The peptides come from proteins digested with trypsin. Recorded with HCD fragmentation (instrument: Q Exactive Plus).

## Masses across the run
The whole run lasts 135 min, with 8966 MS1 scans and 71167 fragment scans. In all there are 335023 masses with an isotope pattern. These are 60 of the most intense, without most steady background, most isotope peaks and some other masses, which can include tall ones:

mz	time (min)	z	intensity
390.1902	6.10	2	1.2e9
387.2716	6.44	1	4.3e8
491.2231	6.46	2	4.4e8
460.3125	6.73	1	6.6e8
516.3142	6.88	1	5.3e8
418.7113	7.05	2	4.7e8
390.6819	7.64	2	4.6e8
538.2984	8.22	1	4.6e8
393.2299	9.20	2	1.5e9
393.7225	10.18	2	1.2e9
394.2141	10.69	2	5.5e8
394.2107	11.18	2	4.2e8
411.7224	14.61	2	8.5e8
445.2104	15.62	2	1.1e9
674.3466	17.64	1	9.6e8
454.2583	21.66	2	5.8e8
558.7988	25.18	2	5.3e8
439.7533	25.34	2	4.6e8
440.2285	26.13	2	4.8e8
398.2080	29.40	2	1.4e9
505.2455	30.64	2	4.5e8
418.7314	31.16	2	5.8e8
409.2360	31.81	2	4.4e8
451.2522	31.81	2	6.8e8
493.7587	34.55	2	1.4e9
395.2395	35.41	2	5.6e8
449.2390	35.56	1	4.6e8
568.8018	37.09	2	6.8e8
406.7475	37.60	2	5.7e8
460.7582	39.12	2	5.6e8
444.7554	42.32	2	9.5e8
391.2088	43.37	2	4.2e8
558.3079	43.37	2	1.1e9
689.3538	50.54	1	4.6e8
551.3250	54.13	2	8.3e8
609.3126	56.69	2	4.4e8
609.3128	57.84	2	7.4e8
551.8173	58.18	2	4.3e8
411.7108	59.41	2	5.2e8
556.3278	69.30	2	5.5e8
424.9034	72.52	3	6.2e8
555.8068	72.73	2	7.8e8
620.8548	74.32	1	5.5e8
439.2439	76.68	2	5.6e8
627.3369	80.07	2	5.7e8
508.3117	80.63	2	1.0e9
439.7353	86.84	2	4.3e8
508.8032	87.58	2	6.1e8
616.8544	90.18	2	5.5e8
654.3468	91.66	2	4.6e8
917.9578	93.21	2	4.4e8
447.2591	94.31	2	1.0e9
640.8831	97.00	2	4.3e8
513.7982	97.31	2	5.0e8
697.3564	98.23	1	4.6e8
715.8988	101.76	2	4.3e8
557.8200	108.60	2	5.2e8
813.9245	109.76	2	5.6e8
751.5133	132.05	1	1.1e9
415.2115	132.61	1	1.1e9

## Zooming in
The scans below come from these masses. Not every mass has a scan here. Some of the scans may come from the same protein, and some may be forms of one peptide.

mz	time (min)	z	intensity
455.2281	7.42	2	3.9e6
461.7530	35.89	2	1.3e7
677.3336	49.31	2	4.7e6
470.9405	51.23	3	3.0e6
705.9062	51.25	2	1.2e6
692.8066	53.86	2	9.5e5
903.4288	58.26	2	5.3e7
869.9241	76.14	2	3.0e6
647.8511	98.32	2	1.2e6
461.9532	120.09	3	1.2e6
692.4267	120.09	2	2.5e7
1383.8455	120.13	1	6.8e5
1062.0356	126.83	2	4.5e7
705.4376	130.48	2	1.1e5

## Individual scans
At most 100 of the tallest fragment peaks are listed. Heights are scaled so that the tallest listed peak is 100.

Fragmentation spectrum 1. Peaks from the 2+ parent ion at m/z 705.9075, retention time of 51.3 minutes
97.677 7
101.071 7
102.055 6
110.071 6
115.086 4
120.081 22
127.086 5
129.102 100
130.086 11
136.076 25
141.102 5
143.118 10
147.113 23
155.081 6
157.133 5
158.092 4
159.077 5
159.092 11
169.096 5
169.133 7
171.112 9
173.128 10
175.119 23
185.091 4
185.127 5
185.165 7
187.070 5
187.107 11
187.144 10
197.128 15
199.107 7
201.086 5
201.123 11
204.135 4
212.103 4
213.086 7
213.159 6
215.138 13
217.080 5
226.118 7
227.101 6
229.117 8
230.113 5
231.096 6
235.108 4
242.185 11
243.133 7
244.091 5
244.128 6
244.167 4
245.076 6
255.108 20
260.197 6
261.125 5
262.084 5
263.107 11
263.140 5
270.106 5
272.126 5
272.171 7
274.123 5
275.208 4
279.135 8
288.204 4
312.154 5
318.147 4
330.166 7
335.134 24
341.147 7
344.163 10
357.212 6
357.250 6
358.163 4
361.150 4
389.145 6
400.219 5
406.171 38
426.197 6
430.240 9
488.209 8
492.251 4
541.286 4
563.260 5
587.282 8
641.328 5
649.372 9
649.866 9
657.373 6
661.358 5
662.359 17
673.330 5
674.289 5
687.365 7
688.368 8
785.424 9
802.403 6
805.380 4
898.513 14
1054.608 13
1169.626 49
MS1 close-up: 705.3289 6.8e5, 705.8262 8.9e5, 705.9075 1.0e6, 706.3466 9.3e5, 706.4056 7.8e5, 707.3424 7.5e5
Fragment annotation: immonium Q = 101.07, y1-17 = 158.09, y1 = 175.12, b2 = 242.19, y2 = 272.17, b3 = 357.21, y4 = 430.24, y6 = 657.37, y7 = 785.42, y8 = 898.51, y10 = 1054.61, y11 = 1169.63
Hits:
1. LKDGVLQQVGTPR (prob. 99%)

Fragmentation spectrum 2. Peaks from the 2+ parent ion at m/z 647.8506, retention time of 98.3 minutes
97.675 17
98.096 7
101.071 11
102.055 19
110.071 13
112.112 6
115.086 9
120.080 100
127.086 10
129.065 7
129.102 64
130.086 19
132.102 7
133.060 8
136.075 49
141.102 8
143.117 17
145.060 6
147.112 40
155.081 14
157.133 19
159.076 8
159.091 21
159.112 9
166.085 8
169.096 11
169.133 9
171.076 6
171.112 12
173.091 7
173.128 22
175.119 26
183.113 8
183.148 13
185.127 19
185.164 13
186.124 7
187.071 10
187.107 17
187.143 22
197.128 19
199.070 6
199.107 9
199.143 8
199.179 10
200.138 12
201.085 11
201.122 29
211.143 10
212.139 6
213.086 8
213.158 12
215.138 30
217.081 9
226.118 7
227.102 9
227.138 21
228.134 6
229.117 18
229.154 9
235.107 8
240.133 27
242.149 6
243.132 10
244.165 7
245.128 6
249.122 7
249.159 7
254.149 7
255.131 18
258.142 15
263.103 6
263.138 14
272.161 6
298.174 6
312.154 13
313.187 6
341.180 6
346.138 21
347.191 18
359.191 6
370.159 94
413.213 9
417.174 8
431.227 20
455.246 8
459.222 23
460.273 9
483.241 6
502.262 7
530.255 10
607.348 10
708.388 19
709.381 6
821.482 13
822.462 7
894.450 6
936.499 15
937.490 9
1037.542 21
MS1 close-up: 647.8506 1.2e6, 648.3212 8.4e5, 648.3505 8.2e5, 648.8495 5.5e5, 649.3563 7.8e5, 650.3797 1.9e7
Fragment annotation: immonium E = 102.06, immonium F = 120.08, y1-18 = 129.10, y1-17 = 130.09, b2 = 145.06, y1 = 147.11, b3-18 = 240.13, b3 = 258.14, b4-18 = 341.18, y3 = 347.19, b4 = 359.19, y4 = 460.27, y5 = 607.35, y6 = 708.39, y7 = 821.48, y8 = 936.50, y9 = 1037.54
Hits:
1. GSLTDLTFIAEK (prob. 99%)

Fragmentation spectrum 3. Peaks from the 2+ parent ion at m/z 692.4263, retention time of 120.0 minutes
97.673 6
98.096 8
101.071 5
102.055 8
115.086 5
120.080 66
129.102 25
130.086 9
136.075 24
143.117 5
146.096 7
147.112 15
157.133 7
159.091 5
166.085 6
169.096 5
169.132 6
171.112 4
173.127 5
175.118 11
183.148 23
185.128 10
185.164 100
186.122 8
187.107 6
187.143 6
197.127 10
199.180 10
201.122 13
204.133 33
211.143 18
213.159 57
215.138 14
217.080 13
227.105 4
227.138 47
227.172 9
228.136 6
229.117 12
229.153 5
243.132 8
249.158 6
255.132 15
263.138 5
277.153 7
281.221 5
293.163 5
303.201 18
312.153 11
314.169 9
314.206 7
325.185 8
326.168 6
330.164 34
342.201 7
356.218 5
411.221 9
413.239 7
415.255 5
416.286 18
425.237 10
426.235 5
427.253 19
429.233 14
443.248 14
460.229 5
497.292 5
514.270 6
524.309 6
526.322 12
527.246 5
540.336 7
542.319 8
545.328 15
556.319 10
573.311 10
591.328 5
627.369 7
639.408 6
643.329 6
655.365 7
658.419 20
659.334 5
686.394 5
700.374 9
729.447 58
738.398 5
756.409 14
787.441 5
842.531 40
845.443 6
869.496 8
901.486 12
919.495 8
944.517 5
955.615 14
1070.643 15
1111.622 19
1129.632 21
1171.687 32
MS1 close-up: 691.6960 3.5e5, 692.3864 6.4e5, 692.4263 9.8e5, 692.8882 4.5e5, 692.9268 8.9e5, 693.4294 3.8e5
Fragment annotation: immonium E = 102.06, y1-18 = 129.10, y1-17 = 130.09, y1 = 147.11, a2 = 185.16, y2-18 = 186.12, y2-17 = 187.11, y2 = 204.13, b2 = 213.16, y3 = 303.20, int. LTD-18 = 312.15, int. ALE = 314.17, b3 = 314.21, int. LTD = 330.16, int. DLI = 342.20, y7-18^2+ = 356.22, b4-18 = 411.22, int. DLIA = 413.24, y4 = 416.29, int. IALE = 427.25, b4 = 429.23, int. LTDL = 443.25, b5-18 = 524.31, b5 = 542.32, y5 = 545.33, y7 = 729.45, y8 = 842.53, y9 = 955.62, y10 = 1070.64, y11 = 1171.69
Hits:
1. VLTDLIALELVGK (prob. 99%)

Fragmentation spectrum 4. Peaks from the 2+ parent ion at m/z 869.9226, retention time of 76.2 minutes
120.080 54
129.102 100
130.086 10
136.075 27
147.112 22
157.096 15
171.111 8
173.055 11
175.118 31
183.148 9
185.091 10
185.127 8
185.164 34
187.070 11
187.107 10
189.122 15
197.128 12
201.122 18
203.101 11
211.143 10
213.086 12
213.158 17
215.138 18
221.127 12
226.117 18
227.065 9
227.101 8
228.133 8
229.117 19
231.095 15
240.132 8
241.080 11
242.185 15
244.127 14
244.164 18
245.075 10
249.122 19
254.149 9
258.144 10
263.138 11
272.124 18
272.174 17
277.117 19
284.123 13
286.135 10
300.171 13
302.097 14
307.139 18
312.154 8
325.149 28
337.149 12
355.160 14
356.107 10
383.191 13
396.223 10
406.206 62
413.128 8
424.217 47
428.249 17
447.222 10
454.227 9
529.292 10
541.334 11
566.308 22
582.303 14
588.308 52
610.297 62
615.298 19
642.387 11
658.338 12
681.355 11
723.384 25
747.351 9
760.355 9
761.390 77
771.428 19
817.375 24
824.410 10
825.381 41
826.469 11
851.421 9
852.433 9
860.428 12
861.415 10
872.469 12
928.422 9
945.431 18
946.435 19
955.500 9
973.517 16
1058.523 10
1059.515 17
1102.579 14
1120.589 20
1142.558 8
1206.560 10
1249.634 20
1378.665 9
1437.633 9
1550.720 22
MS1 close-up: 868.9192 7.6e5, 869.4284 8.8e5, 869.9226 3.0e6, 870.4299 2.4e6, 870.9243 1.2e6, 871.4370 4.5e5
Fragment annotation: immonium F = 120.08, y2-18 = 171.11, y2 = 189.12, y3-18 = 228.13, b2 = 242.19, b4 = 428.25, b5 = 541.33, b6 = 642.39, b13^2+ = 747.35, b7 = 771.43, precursor-17^2+ = 861.42, b8 = 872.47, b9-18 = 955.50, b9 = 973.52, b10-18 = 1102.58, b10 = 1120.59, b11 = 1249.63, b12 = 1378.67, b14 = 1550.72
Hits:
1. IKEGLTETTFEEDGVA (prob. 99%)

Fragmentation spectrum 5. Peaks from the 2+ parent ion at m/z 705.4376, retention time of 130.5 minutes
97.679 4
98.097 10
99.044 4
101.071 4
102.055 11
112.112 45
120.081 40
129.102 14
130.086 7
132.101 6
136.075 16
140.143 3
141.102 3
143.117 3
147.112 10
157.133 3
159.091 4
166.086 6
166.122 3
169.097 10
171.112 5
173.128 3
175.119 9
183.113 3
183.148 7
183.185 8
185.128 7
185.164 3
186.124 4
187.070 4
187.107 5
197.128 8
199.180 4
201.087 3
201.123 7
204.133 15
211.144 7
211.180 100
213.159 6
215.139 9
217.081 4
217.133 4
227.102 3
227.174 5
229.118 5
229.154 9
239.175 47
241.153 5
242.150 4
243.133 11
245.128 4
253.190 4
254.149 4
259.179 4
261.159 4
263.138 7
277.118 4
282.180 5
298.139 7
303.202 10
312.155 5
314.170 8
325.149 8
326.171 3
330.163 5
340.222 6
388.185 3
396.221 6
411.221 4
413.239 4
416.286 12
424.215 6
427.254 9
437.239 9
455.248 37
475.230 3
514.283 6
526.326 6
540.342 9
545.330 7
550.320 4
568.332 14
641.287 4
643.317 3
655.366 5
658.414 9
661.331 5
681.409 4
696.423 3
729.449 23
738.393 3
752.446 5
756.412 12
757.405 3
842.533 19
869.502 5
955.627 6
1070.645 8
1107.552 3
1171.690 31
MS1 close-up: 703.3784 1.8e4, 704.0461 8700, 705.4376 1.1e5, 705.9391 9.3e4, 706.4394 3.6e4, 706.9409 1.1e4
Compared with scan 3, the neutral mass is about 26.02 Da heavier. Shared peaks include that scan's y2, y3, y4, y5, y7, y8, y10 and y11. Moved by the same mass: that scan's b2 to 239.18, b3 to 340.22, b4 to 455.25, b5 to 568.33.
Fragment annotation: a1 = 98.10, immonium E = 102.06, y1-18 = 129.10, y1-17 = 130.09, y1 = 147.11, int. IA-28 = 157.13, int. IA = 185.13, int. LV-28 = 185.16, y2-18 = 186.12, y2-17 = 187.11, int. LT-18 = 197.13, int. LI-28 = 199.18, int. DL-28 = 201.12, y2 = 204.13, a2 = 211.18, int. LV = 213.16, int. LT = 215.14, int. TD = 217.08, int. LI = 227.17, int. DL = 229.12, b2 = 239.18, int. LE = 243.13, y3 = 303.20, int. LTD-18 = 312.16, int. ALE = 314.17, int. LTD = 330.16, b3 = 340.22, int. DLIA = 413.24, y4 = 416.29, a4 = 427.25, b4-18 = 437.24, b4 = 455.25, a5 = 540.34, y5 = 545.33, b5-18 = 550.32, b5 = 568.33, y6 = 658.41, precursor-18^2+ = 696.42, y7 = 729.45, b7 = 752.45, y8 = 842.53, y10 = 1070.65, y11 = 1171.69
Hits:
1. (+26)-VLTDLIALELVGK (prob. 90%)

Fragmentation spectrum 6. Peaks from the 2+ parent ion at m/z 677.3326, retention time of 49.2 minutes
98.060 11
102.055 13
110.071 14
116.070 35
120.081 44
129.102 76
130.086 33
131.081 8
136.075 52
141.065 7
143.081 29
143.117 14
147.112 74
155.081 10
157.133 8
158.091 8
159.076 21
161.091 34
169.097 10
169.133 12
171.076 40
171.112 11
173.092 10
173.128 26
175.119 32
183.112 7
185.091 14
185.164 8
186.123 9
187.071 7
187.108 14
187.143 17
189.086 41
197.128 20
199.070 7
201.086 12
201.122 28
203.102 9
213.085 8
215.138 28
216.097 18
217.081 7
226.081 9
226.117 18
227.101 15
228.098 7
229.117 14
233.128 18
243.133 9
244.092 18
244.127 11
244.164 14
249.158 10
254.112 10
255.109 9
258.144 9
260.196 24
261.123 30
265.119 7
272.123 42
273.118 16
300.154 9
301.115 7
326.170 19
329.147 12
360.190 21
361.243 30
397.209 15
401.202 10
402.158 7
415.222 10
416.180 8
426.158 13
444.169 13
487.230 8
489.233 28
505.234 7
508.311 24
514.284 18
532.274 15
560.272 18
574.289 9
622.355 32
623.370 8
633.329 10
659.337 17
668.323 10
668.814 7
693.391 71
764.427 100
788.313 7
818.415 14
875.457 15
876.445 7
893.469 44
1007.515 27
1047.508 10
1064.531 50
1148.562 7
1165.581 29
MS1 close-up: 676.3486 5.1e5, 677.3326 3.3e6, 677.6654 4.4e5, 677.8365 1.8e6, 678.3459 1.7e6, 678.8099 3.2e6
Fragment annotation: immonium E = 102.06, immonium F = 120.08, y1-18 = 129.10, y1-17 = 130.09, int. TG-28 = 131.08, int. TG-18 = 141.07, int. AA = 143.08, y1 = 147.11, int. TG = 159.08, a2 = 161.09, b2-18 = 171.08, int. EA-28 = 173.09, int. TT-18 = 185.09, int. TI-28 = 187.14, b2 = 189.09, int. TI-18 = 197.13, int. EA = 201.09, int. TT = 203.10, int. TI = 215.14, int. NE-28 = 216.10, int. NE-18 = 226.08, int. NE = 244.09, int. TGN-18 = 255.11, y2 = 260.20, b3-18 = 272.12, int. TGN = 273.12, int. GNE = 301.12, b4-18 = 329.15, y3 = 361.24, int. TGNE = 402.16, b5-17 = 444.17, y4 = 508.31, y11-18^2+ = 574.29, y5 = 622.36, precursor-18^2+ = 668.32, precursor-17^2+ = 668.81, y6 = 693.39, y7 = 764.43, y8-18 = 875.46, y8-17 = 876.45, y8 = 893.47, y9 = 1007.52, y10-17 = 1047.51, y10 = 1064.53, y11-17 = 1148.56, y11 = 1165.58
Hits:
1. STTGNEAANFTIK (prob. 99%)

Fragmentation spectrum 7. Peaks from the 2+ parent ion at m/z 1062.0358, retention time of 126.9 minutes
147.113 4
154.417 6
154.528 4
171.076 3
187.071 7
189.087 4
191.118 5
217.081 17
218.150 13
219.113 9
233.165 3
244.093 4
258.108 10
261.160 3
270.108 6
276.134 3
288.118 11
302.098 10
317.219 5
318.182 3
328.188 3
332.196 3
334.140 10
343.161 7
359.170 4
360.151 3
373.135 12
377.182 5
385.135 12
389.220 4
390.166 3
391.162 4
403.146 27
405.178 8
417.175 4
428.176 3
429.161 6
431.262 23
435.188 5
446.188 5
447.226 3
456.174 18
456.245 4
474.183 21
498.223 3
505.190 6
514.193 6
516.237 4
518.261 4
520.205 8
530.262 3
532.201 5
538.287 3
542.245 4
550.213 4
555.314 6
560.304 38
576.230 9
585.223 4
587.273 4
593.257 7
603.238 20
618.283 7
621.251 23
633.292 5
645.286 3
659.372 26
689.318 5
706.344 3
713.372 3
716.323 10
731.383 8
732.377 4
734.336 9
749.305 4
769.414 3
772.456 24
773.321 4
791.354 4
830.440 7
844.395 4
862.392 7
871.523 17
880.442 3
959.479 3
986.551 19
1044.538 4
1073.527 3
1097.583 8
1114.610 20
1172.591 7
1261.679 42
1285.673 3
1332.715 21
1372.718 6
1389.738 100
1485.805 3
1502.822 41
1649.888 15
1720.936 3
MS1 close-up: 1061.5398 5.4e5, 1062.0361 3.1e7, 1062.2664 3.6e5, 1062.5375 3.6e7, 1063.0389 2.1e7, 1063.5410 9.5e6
Fragment annotation: y1 = 147.11, int. DA = 187.07, a2 = 189.09, int. AF-28 = 191.12, b2 = 217.08, y2 = 218.15, int. AF = 219.11, int. FL-28 = 233.17, int. QD = 244.09, int. ADA = 258.11, int. FL = 261.16, b3-18 = 270.11, int. FQ = 276.13, b3 = 288.12, int. DAD = 302.10, y3 = 317.22, int. FLG = 318.18, int. DVL = 328.19, int. AFL = 332.20, int. DAF = 334.14, int. QDV = 343.16, int. DADA = 373.14, b4-18 = 385.14, int. AFLG = 389.22, int. FQD = 391.16, b4 = 403.15, int. ADAF = 405.18, y4 = 431.26, a5 = 446.19, int. DAFL = 447.23, b5-18 = 456.17, int. QDVL = 456.25, b5 = 474.18, y5 = 560.30, a6 = 593.26, b6-18 = 603.24, b6 = 621.25, y6 = 659.37, a7 = 706.34, b7-18 = 716.32, b7 = 734.34, y7 = 772.46, b8 = 791.35, b9 = 862.39, y8 = 871.52, y9 = 986.55, y10-17 = 1097.58, y10 = 1114.61, y11 = 1261.68, y12 = 1332.72, y13-17 = 1372.72, y13 = 1389.74, y14-17 = 1485.81, y14 = 1502.82, y15 = 1649.89, y16 = 1720.94
Hits:
1. TDADAFLGAFQDVLVENVAK (prob. 99%)

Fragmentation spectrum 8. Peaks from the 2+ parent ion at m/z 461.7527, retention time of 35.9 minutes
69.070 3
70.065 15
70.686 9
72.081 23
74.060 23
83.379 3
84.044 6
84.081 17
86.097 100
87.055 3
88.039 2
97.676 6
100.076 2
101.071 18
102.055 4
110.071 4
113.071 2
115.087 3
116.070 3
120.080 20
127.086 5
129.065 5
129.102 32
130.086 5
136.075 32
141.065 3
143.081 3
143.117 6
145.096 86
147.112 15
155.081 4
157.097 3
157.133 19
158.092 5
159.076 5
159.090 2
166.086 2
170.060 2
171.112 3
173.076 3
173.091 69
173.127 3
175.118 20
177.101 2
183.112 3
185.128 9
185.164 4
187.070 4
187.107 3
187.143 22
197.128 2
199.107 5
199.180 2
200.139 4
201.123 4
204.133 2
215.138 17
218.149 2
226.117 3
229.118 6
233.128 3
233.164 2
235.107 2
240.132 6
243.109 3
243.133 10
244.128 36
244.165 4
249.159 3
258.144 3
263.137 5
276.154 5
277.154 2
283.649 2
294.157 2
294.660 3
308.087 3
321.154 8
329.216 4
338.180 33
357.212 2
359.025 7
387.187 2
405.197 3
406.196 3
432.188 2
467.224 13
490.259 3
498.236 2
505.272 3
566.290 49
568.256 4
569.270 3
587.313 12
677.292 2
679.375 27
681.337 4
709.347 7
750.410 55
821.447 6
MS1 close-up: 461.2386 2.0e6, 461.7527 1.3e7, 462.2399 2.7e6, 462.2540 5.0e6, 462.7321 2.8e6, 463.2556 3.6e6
Fragment annotation: immonium V = 72.08, a1 = 74.06, immonium E-18 = 84.04, immonium L/I = 86.10, immonium E = 102.06, int. AA-28 = 115.09, immonium Y = 136.08, int. AA = 143.08, a2 = 145.10, b2-18 = 155.08, int. AI-28 = 157.13, y1-17 = 158.09, b2 = 173.09, y1 = 175.12, int. AI = 185.13, int. VE-28 = 201.12, b3-18 = 226.12, int. VE = 229.12, b3 = 244.13, y4^2+ = 283.65, y2-17 = 321.15, a4 = 329.22, y2 = 338.18, b4 = 357.21, y3 = 467.22, y4 = 566.29, y5 = 679.38, y6 = 750.41, y7 = 821.45
Hits:
1. TAAIVEYR (prob. 99%)

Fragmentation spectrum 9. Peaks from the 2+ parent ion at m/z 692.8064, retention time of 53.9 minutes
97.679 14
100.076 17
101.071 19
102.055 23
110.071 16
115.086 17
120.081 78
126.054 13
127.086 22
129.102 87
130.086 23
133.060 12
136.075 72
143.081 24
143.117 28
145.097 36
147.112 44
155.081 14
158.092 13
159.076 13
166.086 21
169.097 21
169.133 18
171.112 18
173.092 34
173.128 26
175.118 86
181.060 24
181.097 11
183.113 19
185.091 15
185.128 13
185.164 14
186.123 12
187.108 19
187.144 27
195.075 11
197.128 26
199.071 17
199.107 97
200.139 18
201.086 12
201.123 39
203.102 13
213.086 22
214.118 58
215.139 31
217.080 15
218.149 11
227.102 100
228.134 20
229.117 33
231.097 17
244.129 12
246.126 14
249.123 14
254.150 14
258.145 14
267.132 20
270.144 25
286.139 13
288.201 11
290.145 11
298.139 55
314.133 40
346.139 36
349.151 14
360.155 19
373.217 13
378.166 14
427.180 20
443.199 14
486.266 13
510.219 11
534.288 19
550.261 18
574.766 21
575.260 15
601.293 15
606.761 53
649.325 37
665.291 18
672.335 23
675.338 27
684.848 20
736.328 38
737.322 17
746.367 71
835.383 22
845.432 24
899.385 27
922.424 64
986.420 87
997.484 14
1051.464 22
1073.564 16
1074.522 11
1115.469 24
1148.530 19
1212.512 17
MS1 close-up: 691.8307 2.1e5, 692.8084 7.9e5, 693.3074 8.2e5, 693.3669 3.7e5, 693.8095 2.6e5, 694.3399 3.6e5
Fragment annotation: immonium E = 102.06, immonium Y = 136.08, a2 = 145.10, b2-18 = 155.08, y1-17 = 158.09, b2 = 173.09, y1 = 175.12, b3 = 270.14, y2 = 290.15, int. PES = 314.13, y6-17^2+ = 360.16, y4-64 = 486.27, y4 = 550.26, y10-64^2+ = 574.77, y5-64 = 601.29, y10^2+ = 606.76, y5 = 665.29, y6 = 736.33, y7 = 899.39, y8-64 = 922.42, y8 = 986.42, y9-64 = 1051.46, y9 = 1115.47, y10 = 1212.51
Hits:
1. ATPESYADM(ox)LDR (prob. 99%)

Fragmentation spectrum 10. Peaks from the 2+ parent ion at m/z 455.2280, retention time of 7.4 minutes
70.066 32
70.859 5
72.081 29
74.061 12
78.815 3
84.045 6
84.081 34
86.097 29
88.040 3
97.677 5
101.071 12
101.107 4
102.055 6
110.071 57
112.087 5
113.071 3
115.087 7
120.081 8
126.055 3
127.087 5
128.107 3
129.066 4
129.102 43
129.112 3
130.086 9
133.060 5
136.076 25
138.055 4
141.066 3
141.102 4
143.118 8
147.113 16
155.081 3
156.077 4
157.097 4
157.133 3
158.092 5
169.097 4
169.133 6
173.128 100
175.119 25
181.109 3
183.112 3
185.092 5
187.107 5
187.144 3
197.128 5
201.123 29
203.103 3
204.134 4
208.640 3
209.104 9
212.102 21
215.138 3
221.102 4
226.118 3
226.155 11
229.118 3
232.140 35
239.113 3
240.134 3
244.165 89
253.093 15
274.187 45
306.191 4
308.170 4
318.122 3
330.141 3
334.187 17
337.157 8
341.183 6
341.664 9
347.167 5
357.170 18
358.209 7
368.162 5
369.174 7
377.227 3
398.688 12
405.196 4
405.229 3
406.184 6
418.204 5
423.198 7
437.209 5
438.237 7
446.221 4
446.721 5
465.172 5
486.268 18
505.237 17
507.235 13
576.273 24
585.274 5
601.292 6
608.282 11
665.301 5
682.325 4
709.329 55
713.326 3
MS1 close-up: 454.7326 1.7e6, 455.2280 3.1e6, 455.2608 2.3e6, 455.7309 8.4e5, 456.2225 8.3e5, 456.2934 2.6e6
Fragment annotation: immonium L/I = 86.10, immonium D = 88.04, immonium H = 110.07, immonium R-17 = 112.09, immonium R = 129.11, y1-17 = 158.09, a2 = 169.13, y1 = 175.12, b2 = 197.13, y2 = 232.14, a3 = 306.19, y3-17 = 330.14, b3 = 334.19, y3 = 347.17, y7^2+ = 357.17, a4 = 377.23, b4 = 405.23, y4 = 418.20, precursor-18^2+ = 446.22, precursor-17^2+ = 446.72, y5 = 505.24, y6 = 576.27, y7 = 713.33
Hits:
1. (+26)-LGHASADGR (prob. 70%)
2. another sequence or form (prob. 30%)

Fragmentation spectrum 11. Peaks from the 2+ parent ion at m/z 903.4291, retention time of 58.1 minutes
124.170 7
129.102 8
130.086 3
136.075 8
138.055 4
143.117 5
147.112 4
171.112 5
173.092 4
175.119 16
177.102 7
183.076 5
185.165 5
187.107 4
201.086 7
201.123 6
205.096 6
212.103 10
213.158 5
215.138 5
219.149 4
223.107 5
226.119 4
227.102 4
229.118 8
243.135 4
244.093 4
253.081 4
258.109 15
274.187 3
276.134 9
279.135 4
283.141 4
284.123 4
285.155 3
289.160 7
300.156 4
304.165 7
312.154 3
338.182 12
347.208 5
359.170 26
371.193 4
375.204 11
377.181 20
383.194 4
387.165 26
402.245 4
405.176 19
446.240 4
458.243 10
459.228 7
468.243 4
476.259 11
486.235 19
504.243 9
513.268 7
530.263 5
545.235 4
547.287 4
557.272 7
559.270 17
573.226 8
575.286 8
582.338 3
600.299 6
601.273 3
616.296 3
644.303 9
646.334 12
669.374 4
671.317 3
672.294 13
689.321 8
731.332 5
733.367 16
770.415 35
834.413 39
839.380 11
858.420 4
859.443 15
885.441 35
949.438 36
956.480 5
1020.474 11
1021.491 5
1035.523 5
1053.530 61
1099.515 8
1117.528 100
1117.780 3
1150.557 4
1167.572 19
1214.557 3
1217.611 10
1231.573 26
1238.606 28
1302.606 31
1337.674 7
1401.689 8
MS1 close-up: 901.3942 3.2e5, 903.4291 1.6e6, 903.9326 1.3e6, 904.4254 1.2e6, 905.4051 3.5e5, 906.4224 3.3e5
Fragment annotation: none made
Hits: unidentified

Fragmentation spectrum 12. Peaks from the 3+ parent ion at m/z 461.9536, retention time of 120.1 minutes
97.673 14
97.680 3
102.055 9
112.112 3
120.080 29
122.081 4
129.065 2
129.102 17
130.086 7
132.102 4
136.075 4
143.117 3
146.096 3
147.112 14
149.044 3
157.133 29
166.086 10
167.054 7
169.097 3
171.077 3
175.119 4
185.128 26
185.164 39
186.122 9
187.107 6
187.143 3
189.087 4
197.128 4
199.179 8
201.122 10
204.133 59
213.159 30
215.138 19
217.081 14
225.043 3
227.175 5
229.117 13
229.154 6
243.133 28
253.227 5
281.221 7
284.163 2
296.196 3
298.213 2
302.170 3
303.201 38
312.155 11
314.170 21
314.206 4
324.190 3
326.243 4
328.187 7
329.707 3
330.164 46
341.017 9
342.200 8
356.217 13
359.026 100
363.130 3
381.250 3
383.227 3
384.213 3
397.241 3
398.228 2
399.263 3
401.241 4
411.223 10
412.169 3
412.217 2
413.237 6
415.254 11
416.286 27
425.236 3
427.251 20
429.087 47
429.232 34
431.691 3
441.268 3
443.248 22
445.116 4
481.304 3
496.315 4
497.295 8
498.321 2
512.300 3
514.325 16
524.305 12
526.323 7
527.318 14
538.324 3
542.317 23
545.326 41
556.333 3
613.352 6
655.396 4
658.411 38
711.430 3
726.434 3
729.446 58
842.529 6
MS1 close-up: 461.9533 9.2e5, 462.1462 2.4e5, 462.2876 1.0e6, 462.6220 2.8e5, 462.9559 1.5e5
Same neutral mass as scan 3, at another charge and at about the same time. Recurring here: that scan's b5, y1, y2, y3, y4, y5, y7 and y8.
Fragment annotation: immonium E = 102.06, y1-18 = 129.10, y1-17 = 130.09, y1 = 147.11, int. IA-28 = 157.13, int. IA = 185.13, a2 = 185.16, y2-18 = 186.12, y2-17 = 187.11, int. LT-28 = 187.14, int. TD-28 = 189.09, int. LT-18 = 197.13, int. LI-28 = 199.18, int. DL-28 = 201.12, y2 = 204.13, b2 = 213.16, int. LT = 215.14, int. TD = 217.08, int. LI = 227.18, int. DL = 229.12, int. LE = 243.13, b3-18 = 296.20, int. LIA = 298.21, y3 = 303.20, int. LTD-18 = 312.16, int. ALE = 314.17, b3 = 314.21, y6^2+ = 329.71, int. LTD = 330.16, int. DLI = 342.20, int. LEL = 356.22, y4-17 = 399.26, b4-18 = 411.22, int. DLIA = 413.24, y4 = 416.29, int. IALE = 427.25, b4 = 429.23, int. LTDL = 443.25, b5-18 = 524.31, y5-18 = 527.32, b5 = 542.32, y5 = 545.33, b6 = 655.40, y6 = 658.41, y7-18 = 711.43, b7 = 726.43, y7 = 729.45, y8 = 842.53
Hits:
1. VLTDLIALELVGK (prob. 99%)

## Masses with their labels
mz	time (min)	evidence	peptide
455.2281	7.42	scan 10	(+26)-LGHASADGR (uncertain)
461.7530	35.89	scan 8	TAAIVEYR
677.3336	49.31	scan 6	STTGNEAANFTIK
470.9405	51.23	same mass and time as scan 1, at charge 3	LKDGVLQQVGTPR
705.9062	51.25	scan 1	LKDGVLQQVGTPR
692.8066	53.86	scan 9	ATPESYADM(ox)LDR
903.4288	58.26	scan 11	unlabelled
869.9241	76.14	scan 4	IKEGLTETTFEEDGVA
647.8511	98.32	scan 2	GSLTDLTFIAEK
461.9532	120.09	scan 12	VLTDLIALELVGK
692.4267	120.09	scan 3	VLTDLIALELVGK
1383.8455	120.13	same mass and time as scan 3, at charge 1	VLTDLIALELVGK
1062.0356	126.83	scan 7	TDADAFLGAFQDVLVENVAK
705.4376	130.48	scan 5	(+26)-VLTDLIALELVGK